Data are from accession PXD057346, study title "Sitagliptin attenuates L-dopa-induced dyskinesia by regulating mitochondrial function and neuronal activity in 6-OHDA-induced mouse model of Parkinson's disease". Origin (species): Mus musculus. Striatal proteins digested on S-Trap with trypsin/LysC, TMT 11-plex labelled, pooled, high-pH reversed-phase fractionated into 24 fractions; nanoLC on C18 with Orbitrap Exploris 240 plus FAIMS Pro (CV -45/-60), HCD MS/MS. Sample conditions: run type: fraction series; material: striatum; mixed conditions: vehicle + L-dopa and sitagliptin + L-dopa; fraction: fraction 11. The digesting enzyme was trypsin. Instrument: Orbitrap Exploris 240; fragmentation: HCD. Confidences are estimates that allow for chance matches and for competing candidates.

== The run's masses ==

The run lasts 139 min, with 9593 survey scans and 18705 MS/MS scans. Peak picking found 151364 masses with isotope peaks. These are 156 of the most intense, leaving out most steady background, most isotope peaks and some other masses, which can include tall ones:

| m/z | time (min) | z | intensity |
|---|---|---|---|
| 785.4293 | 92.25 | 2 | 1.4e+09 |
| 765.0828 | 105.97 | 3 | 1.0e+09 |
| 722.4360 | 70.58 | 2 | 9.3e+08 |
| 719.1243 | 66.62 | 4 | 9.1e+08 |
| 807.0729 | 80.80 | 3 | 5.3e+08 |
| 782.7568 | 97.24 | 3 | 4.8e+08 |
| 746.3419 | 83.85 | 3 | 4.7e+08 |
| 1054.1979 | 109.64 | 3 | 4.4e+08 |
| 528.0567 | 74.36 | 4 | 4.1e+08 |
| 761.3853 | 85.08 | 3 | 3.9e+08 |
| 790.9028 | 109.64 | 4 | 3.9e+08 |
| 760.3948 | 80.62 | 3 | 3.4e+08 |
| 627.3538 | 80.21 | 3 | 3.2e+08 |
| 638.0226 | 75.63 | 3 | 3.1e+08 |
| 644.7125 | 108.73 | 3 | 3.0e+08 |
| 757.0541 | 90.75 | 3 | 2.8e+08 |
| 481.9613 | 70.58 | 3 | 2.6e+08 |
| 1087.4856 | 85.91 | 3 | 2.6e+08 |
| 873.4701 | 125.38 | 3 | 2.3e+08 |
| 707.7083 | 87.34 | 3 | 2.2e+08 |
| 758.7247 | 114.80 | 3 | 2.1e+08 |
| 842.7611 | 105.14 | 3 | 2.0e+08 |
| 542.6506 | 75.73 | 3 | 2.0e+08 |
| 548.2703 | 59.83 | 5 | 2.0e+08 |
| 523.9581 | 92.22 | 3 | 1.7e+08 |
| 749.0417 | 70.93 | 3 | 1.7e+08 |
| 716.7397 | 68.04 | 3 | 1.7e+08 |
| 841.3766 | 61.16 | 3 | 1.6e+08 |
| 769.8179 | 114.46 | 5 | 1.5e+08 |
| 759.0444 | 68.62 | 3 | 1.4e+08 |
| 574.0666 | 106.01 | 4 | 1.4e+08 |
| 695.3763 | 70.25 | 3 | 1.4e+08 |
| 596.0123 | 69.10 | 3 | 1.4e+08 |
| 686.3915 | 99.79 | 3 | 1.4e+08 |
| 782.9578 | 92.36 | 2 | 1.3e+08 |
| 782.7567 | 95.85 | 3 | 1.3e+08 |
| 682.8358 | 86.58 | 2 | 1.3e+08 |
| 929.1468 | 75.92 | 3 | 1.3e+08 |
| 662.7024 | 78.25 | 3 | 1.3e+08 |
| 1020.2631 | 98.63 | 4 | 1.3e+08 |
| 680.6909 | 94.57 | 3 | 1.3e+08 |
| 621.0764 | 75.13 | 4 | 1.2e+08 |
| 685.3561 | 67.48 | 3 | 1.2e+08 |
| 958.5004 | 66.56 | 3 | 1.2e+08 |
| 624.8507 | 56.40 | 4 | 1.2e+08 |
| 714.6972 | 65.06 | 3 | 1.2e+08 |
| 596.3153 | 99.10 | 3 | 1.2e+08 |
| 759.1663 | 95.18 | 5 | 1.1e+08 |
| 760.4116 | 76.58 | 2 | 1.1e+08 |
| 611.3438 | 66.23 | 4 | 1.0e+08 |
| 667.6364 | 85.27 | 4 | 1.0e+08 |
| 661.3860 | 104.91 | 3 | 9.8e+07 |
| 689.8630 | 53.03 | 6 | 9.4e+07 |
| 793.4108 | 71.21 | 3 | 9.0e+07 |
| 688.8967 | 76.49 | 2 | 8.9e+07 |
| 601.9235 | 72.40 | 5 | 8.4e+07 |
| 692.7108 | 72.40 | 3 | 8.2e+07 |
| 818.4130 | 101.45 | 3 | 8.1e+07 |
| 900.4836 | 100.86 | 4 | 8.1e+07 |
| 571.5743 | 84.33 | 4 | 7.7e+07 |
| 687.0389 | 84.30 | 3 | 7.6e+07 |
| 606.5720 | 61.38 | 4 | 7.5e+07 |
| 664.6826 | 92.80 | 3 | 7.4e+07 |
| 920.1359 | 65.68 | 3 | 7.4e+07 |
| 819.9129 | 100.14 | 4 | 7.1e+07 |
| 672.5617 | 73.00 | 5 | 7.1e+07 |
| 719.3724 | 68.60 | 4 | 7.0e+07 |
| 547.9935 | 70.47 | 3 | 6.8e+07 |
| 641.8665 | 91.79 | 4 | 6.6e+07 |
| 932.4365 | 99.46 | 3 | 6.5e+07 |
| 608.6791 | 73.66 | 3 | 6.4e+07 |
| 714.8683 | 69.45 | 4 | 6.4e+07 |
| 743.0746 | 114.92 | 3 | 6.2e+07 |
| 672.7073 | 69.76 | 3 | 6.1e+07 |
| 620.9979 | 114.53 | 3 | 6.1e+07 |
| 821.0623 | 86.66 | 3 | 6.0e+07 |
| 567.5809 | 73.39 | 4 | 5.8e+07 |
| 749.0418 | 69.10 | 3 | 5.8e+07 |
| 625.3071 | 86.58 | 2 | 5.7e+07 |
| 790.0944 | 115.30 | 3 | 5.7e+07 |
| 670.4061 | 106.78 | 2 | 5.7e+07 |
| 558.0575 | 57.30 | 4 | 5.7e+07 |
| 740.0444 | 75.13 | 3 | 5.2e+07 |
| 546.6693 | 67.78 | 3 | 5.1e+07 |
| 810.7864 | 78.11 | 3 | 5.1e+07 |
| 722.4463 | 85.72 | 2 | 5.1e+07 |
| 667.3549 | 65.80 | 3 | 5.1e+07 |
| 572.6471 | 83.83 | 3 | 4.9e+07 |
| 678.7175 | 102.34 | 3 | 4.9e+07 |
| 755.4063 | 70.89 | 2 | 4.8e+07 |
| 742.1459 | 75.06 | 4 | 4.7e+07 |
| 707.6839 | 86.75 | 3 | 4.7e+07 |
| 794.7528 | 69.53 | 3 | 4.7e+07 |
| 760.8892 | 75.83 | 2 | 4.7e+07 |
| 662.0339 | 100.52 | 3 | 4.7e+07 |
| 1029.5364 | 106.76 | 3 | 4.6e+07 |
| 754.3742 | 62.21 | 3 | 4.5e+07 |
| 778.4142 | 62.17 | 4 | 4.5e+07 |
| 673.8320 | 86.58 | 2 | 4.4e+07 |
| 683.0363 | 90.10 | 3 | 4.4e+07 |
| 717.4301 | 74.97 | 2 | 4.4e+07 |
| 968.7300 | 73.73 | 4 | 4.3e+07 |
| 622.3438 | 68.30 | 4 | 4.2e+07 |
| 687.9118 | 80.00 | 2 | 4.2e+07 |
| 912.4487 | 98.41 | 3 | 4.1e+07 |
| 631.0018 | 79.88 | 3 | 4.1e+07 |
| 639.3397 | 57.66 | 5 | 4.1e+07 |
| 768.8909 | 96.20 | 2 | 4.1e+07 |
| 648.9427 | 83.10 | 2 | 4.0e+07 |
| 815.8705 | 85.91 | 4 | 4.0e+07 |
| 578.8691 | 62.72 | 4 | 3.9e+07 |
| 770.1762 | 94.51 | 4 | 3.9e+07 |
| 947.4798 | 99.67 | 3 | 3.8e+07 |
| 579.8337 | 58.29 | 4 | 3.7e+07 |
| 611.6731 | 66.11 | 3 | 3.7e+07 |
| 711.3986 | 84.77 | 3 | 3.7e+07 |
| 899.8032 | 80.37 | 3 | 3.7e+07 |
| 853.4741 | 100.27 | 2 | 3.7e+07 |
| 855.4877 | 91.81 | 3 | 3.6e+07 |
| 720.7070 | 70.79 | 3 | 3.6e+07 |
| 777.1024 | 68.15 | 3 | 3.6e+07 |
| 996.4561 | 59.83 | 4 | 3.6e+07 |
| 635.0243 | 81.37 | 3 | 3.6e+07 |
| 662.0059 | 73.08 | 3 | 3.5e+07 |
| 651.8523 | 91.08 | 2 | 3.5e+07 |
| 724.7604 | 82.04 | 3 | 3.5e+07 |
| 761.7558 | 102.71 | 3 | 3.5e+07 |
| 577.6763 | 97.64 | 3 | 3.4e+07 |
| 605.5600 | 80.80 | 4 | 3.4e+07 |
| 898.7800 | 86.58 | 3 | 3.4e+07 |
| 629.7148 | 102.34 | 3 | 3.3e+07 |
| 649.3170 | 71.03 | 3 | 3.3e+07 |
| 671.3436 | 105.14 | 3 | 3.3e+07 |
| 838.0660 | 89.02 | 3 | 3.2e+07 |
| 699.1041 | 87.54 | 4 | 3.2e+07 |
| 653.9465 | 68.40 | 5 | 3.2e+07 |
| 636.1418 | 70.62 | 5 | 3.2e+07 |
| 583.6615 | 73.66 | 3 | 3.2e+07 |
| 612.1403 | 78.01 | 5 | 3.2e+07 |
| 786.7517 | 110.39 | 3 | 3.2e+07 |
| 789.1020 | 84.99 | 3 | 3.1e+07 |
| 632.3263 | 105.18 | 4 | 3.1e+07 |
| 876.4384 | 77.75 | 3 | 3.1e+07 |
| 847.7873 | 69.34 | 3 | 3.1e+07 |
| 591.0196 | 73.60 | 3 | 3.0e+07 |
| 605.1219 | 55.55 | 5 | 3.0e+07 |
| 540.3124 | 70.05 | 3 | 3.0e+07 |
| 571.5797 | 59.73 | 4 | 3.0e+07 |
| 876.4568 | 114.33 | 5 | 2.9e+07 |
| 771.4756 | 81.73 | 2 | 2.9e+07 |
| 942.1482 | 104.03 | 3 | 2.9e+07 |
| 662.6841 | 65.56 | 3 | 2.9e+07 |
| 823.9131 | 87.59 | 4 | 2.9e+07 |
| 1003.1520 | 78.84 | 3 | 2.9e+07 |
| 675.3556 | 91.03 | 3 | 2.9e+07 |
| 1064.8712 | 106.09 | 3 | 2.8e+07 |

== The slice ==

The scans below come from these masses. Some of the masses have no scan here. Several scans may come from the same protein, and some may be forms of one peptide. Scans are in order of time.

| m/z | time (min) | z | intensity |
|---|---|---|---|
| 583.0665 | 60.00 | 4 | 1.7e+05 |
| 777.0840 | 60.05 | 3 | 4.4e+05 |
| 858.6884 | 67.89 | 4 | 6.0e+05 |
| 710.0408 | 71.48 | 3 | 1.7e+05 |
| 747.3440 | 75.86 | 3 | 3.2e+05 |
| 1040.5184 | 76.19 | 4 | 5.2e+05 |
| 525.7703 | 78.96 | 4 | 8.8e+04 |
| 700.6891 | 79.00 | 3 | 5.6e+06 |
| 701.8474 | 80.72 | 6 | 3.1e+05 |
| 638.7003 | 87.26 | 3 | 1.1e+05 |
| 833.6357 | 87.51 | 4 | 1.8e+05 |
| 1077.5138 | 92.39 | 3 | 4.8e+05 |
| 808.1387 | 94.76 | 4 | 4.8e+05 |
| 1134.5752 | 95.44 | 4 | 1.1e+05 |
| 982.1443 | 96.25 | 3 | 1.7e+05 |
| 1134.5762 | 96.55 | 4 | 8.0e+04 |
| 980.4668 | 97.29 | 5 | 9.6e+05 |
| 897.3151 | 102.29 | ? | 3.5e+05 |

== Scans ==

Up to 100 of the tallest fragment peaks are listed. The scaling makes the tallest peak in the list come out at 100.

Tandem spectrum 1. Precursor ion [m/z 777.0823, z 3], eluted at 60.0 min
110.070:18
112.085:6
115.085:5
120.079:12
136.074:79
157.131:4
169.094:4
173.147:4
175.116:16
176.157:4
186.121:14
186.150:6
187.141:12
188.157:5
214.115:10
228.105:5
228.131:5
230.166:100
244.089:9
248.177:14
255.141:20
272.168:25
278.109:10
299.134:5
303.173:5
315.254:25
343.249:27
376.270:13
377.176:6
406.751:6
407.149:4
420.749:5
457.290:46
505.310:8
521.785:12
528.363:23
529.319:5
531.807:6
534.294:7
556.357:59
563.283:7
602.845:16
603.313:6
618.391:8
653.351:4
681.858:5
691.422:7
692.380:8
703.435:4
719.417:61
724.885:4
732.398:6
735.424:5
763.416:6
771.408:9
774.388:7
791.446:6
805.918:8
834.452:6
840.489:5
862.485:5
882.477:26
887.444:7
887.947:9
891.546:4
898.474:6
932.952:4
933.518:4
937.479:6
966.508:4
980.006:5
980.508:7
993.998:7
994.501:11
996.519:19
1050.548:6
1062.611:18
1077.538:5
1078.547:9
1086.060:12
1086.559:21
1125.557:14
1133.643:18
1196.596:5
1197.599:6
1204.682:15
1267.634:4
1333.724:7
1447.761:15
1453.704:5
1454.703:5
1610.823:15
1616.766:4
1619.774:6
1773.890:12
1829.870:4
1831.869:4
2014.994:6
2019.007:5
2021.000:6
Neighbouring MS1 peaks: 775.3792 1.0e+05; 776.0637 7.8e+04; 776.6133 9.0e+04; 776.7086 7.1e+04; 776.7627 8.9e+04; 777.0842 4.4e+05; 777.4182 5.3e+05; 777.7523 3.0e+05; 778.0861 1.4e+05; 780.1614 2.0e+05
Top candidate: [TMT6plex]-INVYYNEAAGNK[TMT6plex]YVPR 99%
From: Tubulin beta-2A chain (Tubb2a, Q7TMM9)
Labelled peaks: y1 +R at 175.116; y2 +P at 272.168; y3^2 +V at 186.121; y4 +Y at 534.294; y5 +K[TMT6plex] at 891.546; y7 +GN at 1062.611; y7^2 at 531.807; y8 +A at 1133.643; y9 +A at 1204.682; y9^2 at 602.845; y10 +E at 1333.724; y11 +N at 1447.761; y12 +Y at 1610.823; y12^2 at 805.918; y13 +Y at 1773.890; y13^2 at 887.444; y15^2 +NV at 993.998; b1 +[TMT6plex]-I at 343.249; b2 +N at 457.290; b3 +V at 556.357; b4 +Y at 719.417; b5 +Y at 882.477; b6 +N at 996.519; b7 +E at 1125.557; b8 +A at 1196.596; b9 +A at 1267.634; b12^2 +GNK[TMT6plex] at 898.474; b13^2 +Y at 980.006; y2-NH3 at 255.141; a1 at 315.254; a3 at 528.363; a4 at 691.422; p-NH3^3 at 771.408; int(NV) at 214.115; int(NE) at 244.089; int(YN) at 278.109; int(NVY) at 377.176; int(YNE) at 407.149; int(GNK[TMT6plex]) at 529.319; int(GNK[TMT6plex]Y) at 692.380; imm(R-NH3) at 112.085; imm(Y) at 136.074; tag ion at 230.166; y13^2 M+1 at 887.947; b13^2 M+1 at 980.508; y15^2 M+1 at 994.501; b8 M+1 at 1197.599

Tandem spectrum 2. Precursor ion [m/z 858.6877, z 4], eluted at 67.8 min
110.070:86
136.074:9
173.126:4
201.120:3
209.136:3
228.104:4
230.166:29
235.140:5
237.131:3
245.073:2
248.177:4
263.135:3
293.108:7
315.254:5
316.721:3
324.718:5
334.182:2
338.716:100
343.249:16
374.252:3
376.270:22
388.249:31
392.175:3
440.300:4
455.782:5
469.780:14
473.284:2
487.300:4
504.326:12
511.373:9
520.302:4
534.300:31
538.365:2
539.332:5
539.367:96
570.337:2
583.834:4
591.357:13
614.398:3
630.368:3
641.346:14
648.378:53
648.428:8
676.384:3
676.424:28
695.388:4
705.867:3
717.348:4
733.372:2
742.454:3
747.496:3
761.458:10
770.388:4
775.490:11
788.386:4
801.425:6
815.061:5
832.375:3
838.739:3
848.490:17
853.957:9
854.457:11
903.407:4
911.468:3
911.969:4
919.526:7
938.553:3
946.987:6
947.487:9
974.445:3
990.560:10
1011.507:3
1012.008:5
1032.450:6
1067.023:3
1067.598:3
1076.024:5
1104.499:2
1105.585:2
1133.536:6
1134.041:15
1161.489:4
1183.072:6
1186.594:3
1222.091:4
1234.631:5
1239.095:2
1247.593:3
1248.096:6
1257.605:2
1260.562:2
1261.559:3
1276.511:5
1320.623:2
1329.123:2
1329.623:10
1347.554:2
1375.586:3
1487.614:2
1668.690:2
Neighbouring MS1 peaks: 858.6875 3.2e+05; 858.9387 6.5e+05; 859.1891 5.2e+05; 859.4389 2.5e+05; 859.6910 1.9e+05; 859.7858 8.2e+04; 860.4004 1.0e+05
Top candidate: [TMT6plex]-LPVHVYEVDEEADK[TMT6plex]DEDAASLGSQK[TMT6plex] 99%
From: Dedicator of cytokinesis protein 9 (Dock9, Q8BIK4)
Labelled peaks: y1 +K[TMT6plex] at 376.270; y2 +Q at 504.326; y3 +S at 591.357; y4 +G at 648.378; y5 +L at 761.458; y6 +S at 848.490; y7 +A at 919.526; y8 +A at 990.560; y9 +D at 1105.585; y10 +E at 1234.631; y12^2 +K[TMT6plex]D at 853.957; y13^2 +D at 911.468; y14^2 +A at 946.987; y15^2 +E at 1011.507; y16^2 +E at 1076.024; y17^2 +D at 1133.536; y18^2 +V at 1183.072; y19^2 +E at 1247.593; y20^2 +Y at 1329.123; b1 +[TMT6plex]-L at 343.249; b2 +P at 440.300; b3 +V at 539.367; b4 +H at 676.424; b4^2 at 338.716; b5 +V at 775.490; b5^2 at 388.249; b6 +Y at 938.553; b6^2 at 469.780; b7 +E at 1067.598; b7^2 at 534.300; b8^2 +V at 583.834; b9^2 +D at 641.346; b10^2 +E at 705.867; b11^2 +E at 770.388; b15^3 at 733.372; y2-NH3 at 487.300; y4-H2O at 630.368; y16-H2O^2 at 1067.023; y20-NH3^2 at 1320.623; b18-H2O^2 at 1248.096; a1 at 315.254; a3 at 511.373; a4 at 648.428; a5 at 747.496; int(SL-CO) at 173.126; int(SL) at 201.120; int(VH-CO) at 209.136; int(VY-CO) at 235.140; int(VH) at 237.131; int(DE) at 245.073; int(VY) at 263.135; int(YE) at 293.108; int(PVH) at 334.182; int(VYE) at 392.175; int(DK[TMT6plex]) at 473.284; int(DK[TMT6plex]DE) at 717.348; imm(H) at 110.070; imm(Y) at 136.074; tag ion at 230.166; y12^2 M+1 at 854.457; y13^2 M+1 at 911.969; y14^2 M+1 at 947.487; y15^2 M+1 at 1012.008; y17^2 M+1 at 1134.041

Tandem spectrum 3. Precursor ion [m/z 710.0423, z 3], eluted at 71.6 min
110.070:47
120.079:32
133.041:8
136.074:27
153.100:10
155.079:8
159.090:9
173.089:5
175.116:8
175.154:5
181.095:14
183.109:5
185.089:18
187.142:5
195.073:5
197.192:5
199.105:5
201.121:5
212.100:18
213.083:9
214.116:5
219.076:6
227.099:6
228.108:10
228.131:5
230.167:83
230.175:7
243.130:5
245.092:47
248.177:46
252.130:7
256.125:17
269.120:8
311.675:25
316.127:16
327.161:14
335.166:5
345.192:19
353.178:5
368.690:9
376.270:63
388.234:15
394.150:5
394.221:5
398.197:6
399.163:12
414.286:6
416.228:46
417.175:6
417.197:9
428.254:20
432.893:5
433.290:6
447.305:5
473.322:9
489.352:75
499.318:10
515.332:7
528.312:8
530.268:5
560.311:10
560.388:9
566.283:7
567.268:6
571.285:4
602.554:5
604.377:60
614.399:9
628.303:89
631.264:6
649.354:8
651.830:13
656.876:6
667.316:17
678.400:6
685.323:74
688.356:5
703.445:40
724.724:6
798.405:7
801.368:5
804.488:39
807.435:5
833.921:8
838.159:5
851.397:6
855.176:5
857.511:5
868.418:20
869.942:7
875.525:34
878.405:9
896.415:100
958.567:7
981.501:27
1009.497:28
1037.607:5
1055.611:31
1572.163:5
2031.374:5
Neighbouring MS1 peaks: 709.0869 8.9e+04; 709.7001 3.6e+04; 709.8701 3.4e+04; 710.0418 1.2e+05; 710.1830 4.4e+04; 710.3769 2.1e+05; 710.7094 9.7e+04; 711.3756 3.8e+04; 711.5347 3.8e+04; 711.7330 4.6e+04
Top candidate: [TMT6plex]-DAPN[Deamidated]GPNLPM[Oxidation]ATVDIK[TMT6plex] 98%
From: Actin nucleation-promoting factor WASL (Wasl, Q91YD9)
Labelled peaks: y1 +K[TMT6plex] at 376.270; y2 +I at 489.352; y3 +D at 604.377; y4 +V at 703.445; y5 +T at 804.488; y6 +A at 875.525; y8^2 +PM[Oxidation] at 560.311; b1 +[TMT6plex]-D at 345.192; b2 +A at 416.228; b4 +PN[Deamidated] at 628.303; b5 +G at 685.323; b7 +PN at 896.415; b8 +L at 1009.497; y6-H2O at 857.511; y7-CH4SO at 958.567; y8-CH4SO at 1055.611; y8-CH4SO^2 at 528.312; b5-H2O at 667.316; b7-H2O at 878.405; a2 at 388.234; a7 at 868.418; a8 at 981.501; int(GP) at 155.079; int(AT) at 173.089; int(TV-H2O) at 183.109; int(PN[Deamidated]-CO) at 185.089; int(TV) at 201.121; int(PN) at 212.100; int(PN[Deamidated]) at 213.083; int(M[Oxidation]A) at 219.076; int(NL) at 228.131; int(PM[Oxidation]) at 245.092; int(GPN) at 269.120; int(PM[Oxidation]A) at 316.127; int(PM[Oxidation]AT) at 417.175; int(PM[Oxidation]ATVD) at 631.264; tag ion at 230.167

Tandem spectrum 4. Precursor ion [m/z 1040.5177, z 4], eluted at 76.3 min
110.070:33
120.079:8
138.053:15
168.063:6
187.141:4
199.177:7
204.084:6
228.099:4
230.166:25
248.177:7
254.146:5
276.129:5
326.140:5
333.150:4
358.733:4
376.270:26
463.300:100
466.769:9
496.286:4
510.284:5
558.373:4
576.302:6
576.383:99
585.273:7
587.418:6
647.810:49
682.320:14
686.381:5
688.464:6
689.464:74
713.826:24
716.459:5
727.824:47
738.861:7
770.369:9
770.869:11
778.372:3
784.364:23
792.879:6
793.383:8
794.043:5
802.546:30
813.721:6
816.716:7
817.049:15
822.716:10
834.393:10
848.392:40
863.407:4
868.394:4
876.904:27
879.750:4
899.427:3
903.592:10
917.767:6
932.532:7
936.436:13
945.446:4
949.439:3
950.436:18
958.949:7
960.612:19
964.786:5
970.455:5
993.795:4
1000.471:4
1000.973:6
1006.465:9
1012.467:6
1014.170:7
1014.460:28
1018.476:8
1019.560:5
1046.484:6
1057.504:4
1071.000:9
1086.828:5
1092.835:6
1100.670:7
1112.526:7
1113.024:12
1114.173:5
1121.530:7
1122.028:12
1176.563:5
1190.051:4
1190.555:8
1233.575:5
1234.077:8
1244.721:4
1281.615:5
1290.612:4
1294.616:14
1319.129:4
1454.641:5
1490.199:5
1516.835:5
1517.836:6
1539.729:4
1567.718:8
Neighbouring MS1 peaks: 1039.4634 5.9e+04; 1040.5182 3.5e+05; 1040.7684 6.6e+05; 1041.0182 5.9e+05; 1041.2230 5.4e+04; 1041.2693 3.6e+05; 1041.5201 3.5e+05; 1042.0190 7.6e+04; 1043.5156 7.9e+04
Top candidate: [TMT6plex]-K[TMT6plex]ESESC[Carbamidomethyl]DC[Carbamidomethyl]LQGFQLTHSLGGGTGSGM[Oxidation]GTLLISK[TMT6plex] 99%
From: Tubulin beta-2A chain (Tubb2a, Q7TMM9) (or a close relative)
Labelled peaks: y1 +K[TMT6plex] at 376.270; y2 +S at 463.300; y3 +I at 576.383; y4 +L at 689.464; y5 +L at 802.546; y6 +T at 903.592; y7 +G at 960.612; b1 +[TMT6plex]-K[TMT6plex] at 587.418; b2 +E at 716.459; b2^2 at 358.733; b4 +SE at 932.532; b4^2 at 466.769; b5 +S at 1019.560; b5^2 at 510.284; b7 +C[Carbamidomethyl]D at 1294.616; b7^2 at 647.810; b8 +C[Carbamidomethyl] at 1454.641; b8^2 at 727.824; b9 +L at 1567.718; b9^2 at 784.364; b10^2 +Q at 848.392; b11^2 +G at 876.904; b12^2 +F at 950.436; b13^2 +Q at 1014.460; b14^2 +L at 1071.000; b15^2 +T at 1121.530; b16^2 +H at 1190.051; b17^2 +S at 1233.575; b17^3 at 822.716; y3-H2O at 558.373; y9-CH4SO at 1100.670; y11-CH4SO at 1244.721; y15-CH4SO at 1516.835; b11-NH3^2 at 868.394; b15-H2O^2 at 1112.526; b15-NH3^2 at 1113.024; a2 at 688.464; a9 at 1539.729; int(FQ) at 276.129; int(THS) at 326.140; int(QGF) at 333.150; imm(H) at 110.070; imm(F) at 120.079; tag ion at 230.166; b15^2 M+1 at 1122.028; b16^2 M+1 at 1190.555; b17^2 M+1 at 1234.077; y15-CH4SO M+1 at 1517.836

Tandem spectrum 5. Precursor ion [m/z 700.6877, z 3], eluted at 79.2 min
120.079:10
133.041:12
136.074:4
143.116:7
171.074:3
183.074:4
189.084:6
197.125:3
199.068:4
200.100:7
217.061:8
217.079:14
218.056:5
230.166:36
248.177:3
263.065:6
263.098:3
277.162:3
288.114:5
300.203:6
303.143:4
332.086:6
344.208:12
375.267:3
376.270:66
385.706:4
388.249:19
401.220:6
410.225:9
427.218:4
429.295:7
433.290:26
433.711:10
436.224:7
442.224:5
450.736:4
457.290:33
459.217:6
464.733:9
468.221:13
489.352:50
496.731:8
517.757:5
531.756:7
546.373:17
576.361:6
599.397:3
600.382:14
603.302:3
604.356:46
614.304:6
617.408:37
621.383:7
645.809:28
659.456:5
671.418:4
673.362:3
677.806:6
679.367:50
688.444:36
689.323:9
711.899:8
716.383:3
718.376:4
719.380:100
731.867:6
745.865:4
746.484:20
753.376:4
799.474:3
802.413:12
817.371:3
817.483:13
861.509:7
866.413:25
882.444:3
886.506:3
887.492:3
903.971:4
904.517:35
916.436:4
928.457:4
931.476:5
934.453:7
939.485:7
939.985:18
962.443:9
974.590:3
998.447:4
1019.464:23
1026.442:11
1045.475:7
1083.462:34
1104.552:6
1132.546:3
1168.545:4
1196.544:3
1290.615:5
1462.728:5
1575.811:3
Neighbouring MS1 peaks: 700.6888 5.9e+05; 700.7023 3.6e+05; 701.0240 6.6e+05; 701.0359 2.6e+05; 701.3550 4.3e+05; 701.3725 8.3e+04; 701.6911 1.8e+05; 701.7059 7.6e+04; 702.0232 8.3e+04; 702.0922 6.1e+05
Top candidate: [TMT6plex]-NLFDM[Oxidation]C[Carbamidomethyl]GISEAQLK[TMT6plex] 99%
From: Actin nucleation-promoting factor WASL (Wasl, Q91YD9)
Labelled peaks: y1 +K[TMT6plex] at 376.270; y2 +L at 489.352; y3 +Q at 617.408; y4 +A at 688.444; y5 +E at 817.483; y6 +S at 904.517; b1 +[TMT6plex]-N at 344.208; b2 +L at 457.290; b3 +F at 604.356; b4 +D at 719.380; b5 +M[Oxidation] at 866.413; b6 +C[Carbamidomethyl] at 1026.442; b7 +G at 1083.462; b8 +I at 1196.544; y3-H2O at 599.397; y3-NH3 at 600.382; y4-NH3 at 671.418; y5-H2O at 799.474; y6-H2O at 886.506; y6-NH3 at 887.492; b5-CH4SO at 802.413; b6-CH4SO at 962.443; b7-CH4SO at 1019.464; b8-CH4SO at 1132.546; a2 at 429.295; a3 at 576.361; a6 at 998.447; a8 at 1168.545; int(SE-CO) at 189.084; int(SE-H2O) at 199.068; int(AQ) at 200.100; int(SE) at 217.079; int(C[Carbamidomethyl]G) at 218.056; int(DM[Oxidation]) at 263.065; int(FD) at 263.098; int(SEA) at 288.114; int(EAQL) at 442.224; imm(F) at 120.079; imm(C(cam)) at 133.041; tag ion at 230.166

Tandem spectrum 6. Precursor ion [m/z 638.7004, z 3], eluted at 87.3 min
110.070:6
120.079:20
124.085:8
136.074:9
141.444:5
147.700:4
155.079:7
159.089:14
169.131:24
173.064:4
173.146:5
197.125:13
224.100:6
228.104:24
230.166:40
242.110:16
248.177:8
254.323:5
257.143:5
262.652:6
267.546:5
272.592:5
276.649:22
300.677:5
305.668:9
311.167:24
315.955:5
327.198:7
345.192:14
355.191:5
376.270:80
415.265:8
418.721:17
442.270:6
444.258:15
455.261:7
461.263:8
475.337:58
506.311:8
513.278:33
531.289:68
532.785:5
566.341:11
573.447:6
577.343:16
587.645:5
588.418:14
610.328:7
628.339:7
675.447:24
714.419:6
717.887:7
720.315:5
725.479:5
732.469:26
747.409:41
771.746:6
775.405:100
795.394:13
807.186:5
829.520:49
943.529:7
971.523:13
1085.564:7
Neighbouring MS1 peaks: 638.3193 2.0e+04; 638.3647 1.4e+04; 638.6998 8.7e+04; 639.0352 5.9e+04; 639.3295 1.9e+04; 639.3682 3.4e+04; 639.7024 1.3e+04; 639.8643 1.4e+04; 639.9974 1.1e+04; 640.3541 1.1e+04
Top candidate: [TMT6plex]-DVSPFPVNPGSIVK[TMT6plex] 99%
From: Dedicator of cytokinesis protein 9 (Dock9, Q8BIK4)
Labelled peaks: y1 +K[TMT6plex] at 376.270; y2 +V at 475.337; y3 +I at 588.418; y4 +S at 675.447; y5 +G at 732.469; y6 +P at 829.520; y6^2 at 415.265; b1 +[TMT6plex]-D at 345.192; b2 +V at 444.258; b3 +S at 531.289; b4 +P at 628.339; b5 +F at 775.405; b7 +PV at 971.523; b8 +N at 1085.564; b3-H2O at 513.278; b4-H2O at 610.328; a5 at 747.409; a7 at 943.529; int(PG) at 155.079; int(PV-CO) at 169.131; int(PV) at 197.125; int(PGS-H2O) at 224.100; int(PGS) at 242.110; int(PVN) at 311.167; int(PGSI) at 355.191; imm(F) at 120.079; tag ion at 230.166

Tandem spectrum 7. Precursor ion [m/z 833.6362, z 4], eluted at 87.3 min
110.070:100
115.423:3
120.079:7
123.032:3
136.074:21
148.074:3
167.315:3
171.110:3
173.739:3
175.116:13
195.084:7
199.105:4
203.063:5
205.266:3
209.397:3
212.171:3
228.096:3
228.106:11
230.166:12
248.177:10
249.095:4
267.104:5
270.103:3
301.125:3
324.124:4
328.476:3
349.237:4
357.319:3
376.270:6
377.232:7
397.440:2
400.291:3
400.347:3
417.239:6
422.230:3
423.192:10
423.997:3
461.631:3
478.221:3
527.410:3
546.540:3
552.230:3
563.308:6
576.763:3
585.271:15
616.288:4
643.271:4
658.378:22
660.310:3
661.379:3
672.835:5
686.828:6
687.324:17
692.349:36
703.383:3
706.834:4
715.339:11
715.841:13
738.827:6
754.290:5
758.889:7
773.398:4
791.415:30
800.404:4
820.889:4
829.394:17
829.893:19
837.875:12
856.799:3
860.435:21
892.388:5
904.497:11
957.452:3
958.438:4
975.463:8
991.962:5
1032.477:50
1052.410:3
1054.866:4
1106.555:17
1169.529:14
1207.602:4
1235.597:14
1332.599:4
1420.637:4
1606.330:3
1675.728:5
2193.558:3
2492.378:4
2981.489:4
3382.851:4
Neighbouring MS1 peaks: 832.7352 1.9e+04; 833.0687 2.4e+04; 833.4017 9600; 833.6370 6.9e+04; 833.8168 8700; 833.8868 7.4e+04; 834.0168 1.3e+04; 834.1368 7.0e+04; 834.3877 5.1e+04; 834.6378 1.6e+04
Top candidate: [TMT6plex]-FWEVISDEHGIDPTGSYHGDSDLQLER 99%
From: Tubulin beta-2A chain (Tubb2a, Q7TMM9) (or a close relative)
Labelled peaks: y1 +R at 175.116; y3 +LE at 417.239; y5 +LQ at 658.378; y6 +D at 773.398; y7 +S at 860.435; y8 +D at 975.463; y9 +G at 1032.477; y10 +H at 1169.529; y10^2 at 585.271; y11 +Y at 1332.599; y13^2 +GS at 738.827; y15^2 +PT at 837.875; b1 +[TMT6plex]-F at 377.232; b2 +W at 563.308; b3 +E at 692.349; b4 +V at 791.415; b5 +I at 904.497; b7 +SD at 1106.555; b8 +E at 1235.597; b9^2 +H at 686.828; b10^2 +G at 715.339; b12^2 +ID at 829.394; y8-H2O at 957.452; y8-NH3 at 958.438; y10-NH3^2 at 576.763; a1 at 349.237; a8 at 1207.602; int(GI) at 171.110; int(HG) at 195.084; int(PT) at 199.105; int(SD) at 203.063; int(EH-H2O) at 249.095; int(EH) at 267.104; int(YH) at 301.125; int(EHG) at 324.124; int(HGID) at 423.192; int(PTGSYH) at 643.271; imm(H) at 110.070; imm(F) at 120.079; imm(Y) at 136.074; tag ion at 230.166; b10^2 M+1 at 715.841; b12^2 M+1 at 829.893

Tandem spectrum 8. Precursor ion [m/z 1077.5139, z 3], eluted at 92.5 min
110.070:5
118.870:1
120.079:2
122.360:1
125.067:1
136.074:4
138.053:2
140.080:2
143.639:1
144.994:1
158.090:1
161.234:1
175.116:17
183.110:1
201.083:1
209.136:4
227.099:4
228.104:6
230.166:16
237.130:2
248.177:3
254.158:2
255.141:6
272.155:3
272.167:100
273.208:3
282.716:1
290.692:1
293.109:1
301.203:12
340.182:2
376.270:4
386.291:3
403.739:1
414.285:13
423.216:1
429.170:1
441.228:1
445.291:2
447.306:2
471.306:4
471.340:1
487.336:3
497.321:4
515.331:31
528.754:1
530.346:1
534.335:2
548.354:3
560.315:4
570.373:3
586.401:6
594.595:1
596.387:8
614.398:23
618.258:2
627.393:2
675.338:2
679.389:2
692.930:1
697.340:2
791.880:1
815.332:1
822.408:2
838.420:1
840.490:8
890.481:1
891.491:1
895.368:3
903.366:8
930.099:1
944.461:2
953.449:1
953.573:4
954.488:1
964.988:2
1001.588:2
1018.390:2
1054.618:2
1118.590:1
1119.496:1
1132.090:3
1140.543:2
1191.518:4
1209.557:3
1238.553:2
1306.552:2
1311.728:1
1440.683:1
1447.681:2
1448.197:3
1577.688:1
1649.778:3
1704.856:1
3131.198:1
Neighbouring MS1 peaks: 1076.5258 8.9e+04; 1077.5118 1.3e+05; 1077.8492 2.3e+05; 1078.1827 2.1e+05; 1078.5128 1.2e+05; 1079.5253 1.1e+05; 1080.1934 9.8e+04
Top candidate: [TMT6plex]-ALTVPELTQQ[Deamidated]M[Oxidation]FDSK[TMT6plex]NMMAAC[Carbamidomethyl]DPR at M+1 40%; else [TMT6plex]-ALTVPELTQ[Deamidated]QM[Oxidation]FDSK[TMT6plex]NMMAAC[Carbamidomethyl]DPR at M+1 30%; else [TMT6plex]-ALTVPELTQQM[Oxidation]FDSK[TMT6plex]N[Deamidated]MMAAC[Carbamidomethyl]DPR at M+1 10%
From: Tubulin beta-2A chain (Tubb2a, Q7TMM9) (or a close relative), if the peptide is right
Labelled peaks under the best match: y1 +R at 175.116; y2 +P at 272.167; y5 +AC[Carbamidomethyl]D at 618.258; b1 +[TMT6plex]-A at 301.203; b2 +L at 414.285; b3 +T at 515.331; b4 +V at 614.398; b6 +PE at 840.490; b7 +L at 953.573; b8 +T at 1054.618; y1-NH3 at 158.090; y2-H2O at 254.158; y2-NH3 at 255.141; b3-H2O at 497.321; b4-H2O at 596.387; a1 at 273.208; a2 at 386.291; a3 at 487.336; a4 at 586.401; int(PE) at 227.099; int(PEL) at 340.182; int(PELT) at 441.228; int(SK[TMT6plex]) at 445.291; int(DSK[TMT6plex]) at 560.315; imm(F) at 120.079; tag ion at 230.166

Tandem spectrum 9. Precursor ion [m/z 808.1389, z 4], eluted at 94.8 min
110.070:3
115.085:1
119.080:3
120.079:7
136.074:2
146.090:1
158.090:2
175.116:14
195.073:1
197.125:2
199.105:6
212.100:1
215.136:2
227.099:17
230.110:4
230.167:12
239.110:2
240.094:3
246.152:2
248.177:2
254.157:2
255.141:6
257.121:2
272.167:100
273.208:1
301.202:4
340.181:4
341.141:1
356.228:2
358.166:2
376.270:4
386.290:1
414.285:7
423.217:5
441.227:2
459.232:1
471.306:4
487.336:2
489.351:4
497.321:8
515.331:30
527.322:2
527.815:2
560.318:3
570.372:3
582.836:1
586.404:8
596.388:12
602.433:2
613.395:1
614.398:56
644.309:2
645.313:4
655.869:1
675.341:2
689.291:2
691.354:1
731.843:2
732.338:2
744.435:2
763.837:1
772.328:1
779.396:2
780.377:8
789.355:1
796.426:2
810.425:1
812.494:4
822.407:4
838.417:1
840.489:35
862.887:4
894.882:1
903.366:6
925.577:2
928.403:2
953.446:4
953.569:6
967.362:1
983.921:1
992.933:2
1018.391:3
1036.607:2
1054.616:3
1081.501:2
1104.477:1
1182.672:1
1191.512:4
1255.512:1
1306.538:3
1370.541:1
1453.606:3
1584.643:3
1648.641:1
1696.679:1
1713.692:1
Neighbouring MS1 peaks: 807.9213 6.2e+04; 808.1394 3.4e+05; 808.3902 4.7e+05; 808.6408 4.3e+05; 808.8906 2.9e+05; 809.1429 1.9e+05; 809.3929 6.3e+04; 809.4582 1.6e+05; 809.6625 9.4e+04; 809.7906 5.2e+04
Top candidate: [TMT6plex]-ALTVPELTQQMFDSK[TMT6plex]N[Deamidated]MM[Oxidation]AAC[Carbamidomethyl]DPR 55%; else [TMT6plex]-ALTVPELTQQMFDSK[TMT6plex]N[Deamidated]M[Oxidation]MAAC[Carbamidomethyl]DPR 40%
The site of the modification is ambiguous.
From: Tubulin beta-2A chain (Tubb2a, Q7TMM9) (or a close relative)
Labelled peaks under the best match: y1 +R at 175.116; y2 +P at 272.167; y6 at 689.291; y8 +MM[Oxidation] at 967.362; y11^2 +SK[TMT6plex]N[Deamidated] at 763.837; y13^2 +FD at 894.882; b1 +[TMT6plex]-A at 301.202; b2 +L at 414.285; b3 +T at 515.331; b4 +V at 614.398; b6 +PE at 840.489; b7 +L at 953.569; b8 +T at 1054.616; b9 +Q at 1182.672; y1-NH3 at 158.090; y2-H2O at 254.157; y2-NH3 at 255.141; y7-CH4SO at 772.328; y8-CH4SO at 903.366; y9-CH4SO at 1018.391; y11-CH4SO^2 at 731.843; y13-CH4SO^2 at 862.887; b3-H2O at 497.321; b4-H2O at 596.388; b8-H2O at 1036.607; a1 at 273.208; a2 at 386.290; a3 at 487.336; a4 at 586.404; a6 at 812.494; a7 at 925.577; int(VP) at 197.125; int(PE-CO) at 199.105; int(TQ-H2O) at 212.100; int(LT) at 215.136; int(PE) at 227.099; int(TQ) at 230.110; int(QQ) at 257.121; int(PEL) at 340.181; int(TQQ) at 358.166; int(PELT) at 441.227; int(DSK[TMT6plex]) at 560.318; int(DSK[TMT6plex]N[Deamidated]) at 675.341; int(SK[TMT6plex]N[Deamidated]M) at 691.354; imm(F) at 120.079; tag ion at 230.167; y11-CH4SO^2 M+1 at 732.338

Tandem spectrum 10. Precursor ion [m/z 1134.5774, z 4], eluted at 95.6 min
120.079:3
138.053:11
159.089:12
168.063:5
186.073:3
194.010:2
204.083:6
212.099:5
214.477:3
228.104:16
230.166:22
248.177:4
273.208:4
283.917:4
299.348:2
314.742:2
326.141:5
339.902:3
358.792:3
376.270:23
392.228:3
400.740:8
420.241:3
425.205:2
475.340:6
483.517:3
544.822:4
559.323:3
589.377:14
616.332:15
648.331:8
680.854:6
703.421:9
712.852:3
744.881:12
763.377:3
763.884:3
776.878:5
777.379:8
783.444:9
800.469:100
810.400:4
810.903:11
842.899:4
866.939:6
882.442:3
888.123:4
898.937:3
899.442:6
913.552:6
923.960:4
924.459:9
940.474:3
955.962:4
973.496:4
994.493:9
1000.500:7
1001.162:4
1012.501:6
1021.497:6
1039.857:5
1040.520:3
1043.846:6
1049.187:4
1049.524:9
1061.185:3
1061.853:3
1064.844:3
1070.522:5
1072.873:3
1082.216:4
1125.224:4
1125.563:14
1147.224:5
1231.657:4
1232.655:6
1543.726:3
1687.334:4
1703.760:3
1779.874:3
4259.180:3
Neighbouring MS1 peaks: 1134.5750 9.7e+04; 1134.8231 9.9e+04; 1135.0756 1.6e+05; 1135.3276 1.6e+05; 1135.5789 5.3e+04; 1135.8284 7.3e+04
Top candidate: [TMT6plex]-M[Oxidation]SMK[TMT6plex]EVDEQMLNVQNK[TMT6plex]NSSYFVEWIPNNVK[TMT6plex] at M+1 35%; else [TMT6plex]-M[Oxidation]SMK[TMT6plex]EVDEQMLNVQN[Deamidated]K[TMT6plex]NSSYFVEWIPNNVK[TMT6plex] 25%; else [TMT6plex]-M[Oxidation]SMK[TMT6plex]EVDEQMLNVQNK[TMT6plex]N[Deamidated]SSYFVEWIPNNVK[TMT6plex] 20%
From: Tubulin beta-2A chain (Tubb2a, Q7TMM9) (or a close relative), if the peptide is right
Labelled peaks under the best match: y1 +K[TMT6plex] at 376.270; y2 +V at 475.340; y3 +N at 589.377; y4 +N at 703.421; y5 +P at 800.469; y5^2 at 400.740; y6 +I at 913.552; b7^2 at 648.331; b8^2 +E at 712.852; b9^2 +Q at 776.878; b11^2 +ML at 898.937; b12^2 +N at 955.962; y5-NH3 at 783.444; y5-NH3^2 at 392.228; b7-CH4SO at 1231.657; int(PNN) at 326.141; int(PNNV) at 425.205; imm(F) at 120.079; imm(W) at 159.089; tag ion at 230.166; b9^2 M+1 at 777.379; b11^2 M+1 at 899.442; b7-CH4SO M+1 at 1232.655

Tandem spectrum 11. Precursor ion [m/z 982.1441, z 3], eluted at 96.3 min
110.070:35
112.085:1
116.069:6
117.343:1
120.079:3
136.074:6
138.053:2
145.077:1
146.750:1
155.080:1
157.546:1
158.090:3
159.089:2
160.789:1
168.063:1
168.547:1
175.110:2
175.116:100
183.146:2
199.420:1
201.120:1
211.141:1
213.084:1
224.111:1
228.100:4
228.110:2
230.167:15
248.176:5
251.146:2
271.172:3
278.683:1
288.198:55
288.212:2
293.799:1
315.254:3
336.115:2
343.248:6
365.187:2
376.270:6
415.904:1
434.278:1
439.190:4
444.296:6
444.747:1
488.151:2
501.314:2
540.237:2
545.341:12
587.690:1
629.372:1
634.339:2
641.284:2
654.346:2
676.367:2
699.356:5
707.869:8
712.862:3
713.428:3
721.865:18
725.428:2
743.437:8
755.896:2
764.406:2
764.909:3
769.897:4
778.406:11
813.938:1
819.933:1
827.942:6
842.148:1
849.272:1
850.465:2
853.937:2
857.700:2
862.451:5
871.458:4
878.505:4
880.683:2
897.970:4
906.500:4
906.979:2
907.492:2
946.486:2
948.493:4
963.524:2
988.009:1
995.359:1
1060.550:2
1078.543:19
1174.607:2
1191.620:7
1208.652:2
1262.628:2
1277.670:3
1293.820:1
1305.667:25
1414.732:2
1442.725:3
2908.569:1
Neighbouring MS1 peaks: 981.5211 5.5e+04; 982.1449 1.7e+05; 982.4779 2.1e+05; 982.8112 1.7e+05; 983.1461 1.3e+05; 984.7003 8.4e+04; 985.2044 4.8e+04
Top candidate: [TMT6plex]-LTTPTYGDLNHLVSATM[Oxidation]SGVTTC[Trioxidation]LR 90%
From: Tubulin beta-2A chain (Tubb2a, Q7TMM9) (or a close relative)
Labelled peaks: y1 +R at 175.116; y2 +L at 288.198; y3 +C[Trioxidation] at 439.190; y4 +T at 540.237; y5 +T at 641.284; b1 +[TMT6plex]-L at 343.248; b2 +T at 444.296; b3 +T at 545.341; b5 +PT at 743.437; b6 +Y at 906.500; b7 +G at 963.524; b8 +D at 1078.543; b9 +L at 1191.620; b10 +N at 1305.667; b11 +H at 1442.725; b11^2 at 721.865; b12^2 +L at 778.406; b13^2 +V at 827.942; b14^2 +S at 871.458; b15^2 +A at 906.979; y1-NH3 at 158.090; y2-NH3 at 271.172; b5-H2O at 725.428; b11-H2O^2 at 712.862; b12-NH3^2 at 769.897; b14-H2O^2 at 862.451; b15-H2O^2 at 897.970; b16-H2O^2 at 948.493; a1 at 315.254; a6 at 878.505; a10 at 1277.670; a11 at 1414.732; int(VT) at 201.120; int(HL) at 251.146; int(YGD) at 336.115; int(LNH) at 365.187; imm(H) at 110.070; imm(R-NH3) at 112.085; imm(Y) at 136.074; tag ion at 230.167

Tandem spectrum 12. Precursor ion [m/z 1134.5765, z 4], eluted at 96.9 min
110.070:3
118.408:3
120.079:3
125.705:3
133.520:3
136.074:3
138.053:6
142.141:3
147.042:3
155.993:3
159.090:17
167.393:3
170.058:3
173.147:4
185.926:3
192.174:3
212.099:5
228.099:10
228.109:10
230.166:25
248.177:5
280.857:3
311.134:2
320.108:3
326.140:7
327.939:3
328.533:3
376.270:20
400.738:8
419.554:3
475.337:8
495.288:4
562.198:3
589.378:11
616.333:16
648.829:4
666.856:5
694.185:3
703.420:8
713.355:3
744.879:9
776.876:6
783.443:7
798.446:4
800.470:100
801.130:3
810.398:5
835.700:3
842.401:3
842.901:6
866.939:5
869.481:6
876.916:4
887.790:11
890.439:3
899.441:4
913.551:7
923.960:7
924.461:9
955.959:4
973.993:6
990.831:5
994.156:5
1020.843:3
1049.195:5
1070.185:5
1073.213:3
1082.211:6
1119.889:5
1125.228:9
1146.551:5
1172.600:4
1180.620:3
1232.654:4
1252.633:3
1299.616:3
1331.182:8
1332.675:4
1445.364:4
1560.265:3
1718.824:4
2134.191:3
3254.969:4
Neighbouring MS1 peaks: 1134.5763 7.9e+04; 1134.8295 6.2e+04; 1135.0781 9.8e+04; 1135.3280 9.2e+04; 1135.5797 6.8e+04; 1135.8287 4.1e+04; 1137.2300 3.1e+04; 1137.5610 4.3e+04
Top candidate: [TMT6plex]-M[Oxidation]SMK[TMT6plex]EVDEQMLNVQN[Deamidated]K[TMT6plex]NSSYFVEWIPNNVK[TMT6plex] 35%; else [TMT6plex]-M[Oxidation]SMK[TMT6plex]EVDEQMLNVQNK[TMT6plex]N[Deamidated]SSYFVEWIPNNVK[TMT6plex] 35%; else [TMT6plex]-M[Oxidation]SMK[TMT6plex]EVDEQMLNVQ[Deamidated]NK[TMT6plex]NSSYFVEWIPNNVK[TMT6plex] 10%; else [TMT6plex]-M[Oxidation]SMK[TMT6plex]EVDEQMLNVQNK[TMT6plex]NSSYFVEWIPNNVK[TMT6plex] at M+1 5%
A deamidated peptide is hard to tell from a heavier isotope of the unmodified one.
From: Tubulin beta-2A chain (Tubb2a, Q7TMM9) (or a close relative)
Labelled peaks under the best match: y1 +K[TMT6plex] at 376.270; y2 +V at 475.337; y3 +N at 589.378; y4 +N at 703.420; y5 +P at 800.470; y5^2 at 400.738; y6 +I at 913.551; b6 at 1180.620; b9^2 +DEQ at 776.876; b10^2 +M at 842.401; b12^2 +LN at 955.959; b21^3 at 1070.185; b23^2 +VE at 1718.824; y5-NH3 at 783.443; int(PNN) at 326.140; imm(F) at 120.079; imm(Y) at 136.074; imm(W) at 159.090; tag ion at 230.166; b10^2 M+1 at 842.901

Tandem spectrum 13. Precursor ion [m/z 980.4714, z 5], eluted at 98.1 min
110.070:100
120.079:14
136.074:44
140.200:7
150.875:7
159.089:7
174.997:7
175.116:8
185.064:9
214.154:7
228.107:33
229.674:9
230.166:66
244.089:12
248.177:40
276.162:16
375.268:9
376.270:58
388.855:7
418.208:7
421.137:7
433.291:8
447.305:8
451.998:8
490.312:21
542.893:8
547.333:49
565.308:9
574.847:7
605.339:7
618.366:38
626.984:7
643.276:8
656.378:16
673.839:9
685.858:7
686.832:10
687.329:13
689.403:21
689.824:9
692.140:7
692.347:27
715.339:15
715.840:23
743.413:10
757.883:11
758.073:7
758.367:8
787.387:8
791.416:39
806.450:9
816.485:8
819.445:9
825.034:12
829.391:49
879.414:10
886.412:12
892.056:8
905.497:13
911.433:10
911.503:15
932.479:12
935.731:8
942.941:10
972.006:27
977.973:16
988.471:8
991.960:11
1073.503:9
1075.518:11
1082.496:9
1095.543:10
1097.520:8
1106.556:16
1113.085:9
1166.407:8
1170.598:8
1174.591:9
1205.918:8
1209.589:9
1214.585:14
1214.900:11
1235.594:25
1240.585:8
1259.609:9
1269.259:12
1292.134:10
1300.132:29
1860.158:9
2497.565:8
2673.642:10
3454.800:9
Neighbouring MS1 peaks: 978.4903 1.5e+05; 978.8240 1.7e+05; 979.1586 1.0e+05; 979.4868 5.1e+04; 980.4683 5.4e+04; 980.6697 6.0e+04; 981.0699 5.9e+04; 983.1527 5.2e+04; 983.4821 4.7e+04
Against scan 7, the neutral mass is about 1566.80 Da heavier. The peaks in common include that scan's b3, b4, b7, b8, b9^2, b10^2 and b12^2.
Top candidate: [TMT6plex]-FWEVISDEHGIDPTGSYHGDSDLQLERIN[Deamidated]VYYNEAAGNK[TMT6plex] 55%; else [TMT6plex]-FWEVISDEHGIDPTGSYHGDSDLQLERINVYYNEAAGNK[TMT6plex] at M+1 20%; else [TMT6plex]-FWEVISDEHGIDPTGSYHGDSDLQ[Deamidated]LERINVYYNEAAGNK[TMT6plex] 10%
From: Tubulin beta-2A chain (Tubb2a, Q7TMM9)
Labelled peaks under the best match: y1 +K[TMT6plex] at 376.270; y2 +N at 490.312; y3 +G at 547.333; y4 +A at 618.366; y5 +A at 689.403; y7 +NE at 932.479; y8 +Y at 1095.543; y17^2 at 1113.085; y18^2 +D at 1170.598; y21^2 +GDS at 1300.132; b3 +[TMT6plex]-FWE at 692.347; b4 +V at 791.416; b7 +ISD at 1106.556; b8 +E at 1235.594; b9^2 +H at 686.832; b10^2 +G at 715.339; b12^2 +ID at 829.391; b22^3 at 892.056; y9-H2O at 1240.585; int(NE) at 244.089; int(PTGSYH) at 643.276; imm(H) at 110.070; imm(F) at 120.079; imm(Y) at 136.074; imm(W) at 159.089; tag ion at 230.166; b9^2 M+1 at 687.329; b10^2 M+1 at 715.840

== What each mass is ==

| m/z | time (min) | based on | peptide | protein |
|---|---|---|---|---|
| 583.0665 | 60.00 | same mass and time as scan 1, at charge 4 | [TMT6plex]-INVYYNEAAGNK[TMT6plex]YVPR | Tubb2a |
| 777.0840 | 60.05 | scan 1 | [TMT6plex]-INVYYNEAAGNK[TMT6plex]YVPR | Tubb2a |
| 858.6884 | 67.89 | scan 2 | [TMT6plex]-LPVHVYEVDEEADK[TMT6plex]DEDAASLGSQK[TMT6plex] | Dock9 |
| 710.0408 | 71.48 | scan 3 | [TMT6plex]-DAPN[Deamidated]GPNLPM[Oxidation]ATVDIK[TMT6plex] | Wasl |
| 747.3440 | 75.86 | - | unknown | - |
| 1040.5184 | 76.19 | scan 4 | [TMT6plex]-K[TMT6plex]ESESC[Carbamidomethyl]DC[Carbamidomethyl]LQGFQLTHSLGGGTGSGM[Oxidation]GTLLISK[TMT6plex] | Tubb2a (or a close relative) |
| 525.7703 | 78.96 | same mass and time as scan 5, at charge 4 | [TMT6plex]-NLFDM[Oxidation]C[Carbamidomethyl]GISEAQLK[TMT6plex] | Wasl |
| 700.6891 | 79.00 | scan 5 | [TMT6plex]-NLFDM[Oxidation]C[Carbamidomethyl]GISEAQLK[TMT6plex] | Wasl |
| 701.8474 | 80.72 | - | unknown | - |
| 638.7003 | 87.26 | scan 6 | [TMT6plex]-DVSPFPVNPGSIVK[TMT6plex] | Dock9 |
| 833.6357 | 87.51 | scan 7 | [TMT6plex]-FWEVISDEHGIDPTGSYHGDSDLQLER | Tubb2a (or a close relative) |
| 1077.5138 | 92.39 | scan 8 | [TMT6plex]-ALTVPELTQQ[Deamidated]M[Oxidation]FDSK[TMT6plex]NMMAAC[Carbamidomethyl]DPR at M+1 (only a guess) | Tubb2a (or a close relative), if the peptide is right |
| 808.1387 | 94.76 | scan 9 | [TMT6plex]-ALTVPELTQQMFDSK[TMT6plex]N[Deamidated]MM[Oxidation]AAC[Carbamidomethyl]DPR (site uncertain) | Tubb2a (or a close relative) |
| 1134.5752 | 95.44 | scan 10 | [TMT6plex]-M[Oxidation]SMK[TMT6plex]EVDEQMLNVQNK[TMT6plex]NSSYFVEWIPNNVK[TMT6plex] at M+1 (only a guess) | Tubb2a (or a close relative), if the peptide is right |
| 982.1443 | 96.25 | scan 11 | [TMT6plex]-LTTPTYGDLNHLVSATM[Oxidation]SGVTTC[Trioxidation]LR | Tubb2a (or a close relative) |
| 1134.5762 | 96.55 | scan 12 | [TMT6plex]-M[Oxidation]SMK[TMT6plex]EVDEQMLNVQN[Deamidated]K[TMT6plex]NSSYFVEWIPNNVK[TMT6plex] (uncertain) | Tubb2a (or a close relative) |
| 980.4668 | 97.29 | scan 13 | [TMT6plex]-FWEVISDEHGIDPTGSYHGDSDLQLERIN[Deamidated]VYYNEAAGNK[TMT6plex] (modification uncertain) | Tubb2a |
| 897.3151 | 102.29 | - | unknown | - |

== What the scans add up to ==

- Scans 1, 4, 7, 9, 11, 12 and 13: 7 peptides of Tubulin beta-2A chain (Tubb2a, Q7TMM9). These scans cover residues 20-62, 122-154, 217-241, 283-306 and 321-350 of its 445 residues. 5 of the peptides could also come from a close relative. Scans 8 and 10 may belong here too.
- Scans 2 and 6: 2 peptides of Dedicator of cytokinesis protein 9 (Dock9, Q8BIK4). These scans cover residues 159-183 and 1193-1206 of its 2055 residues.
- Scans 3 and 5: 2 peptides of Actin nucleation-promoting factor WASL (Wasl, Q91YD9). These scans cover residues 147-162 and 231-244 of its 501 residues.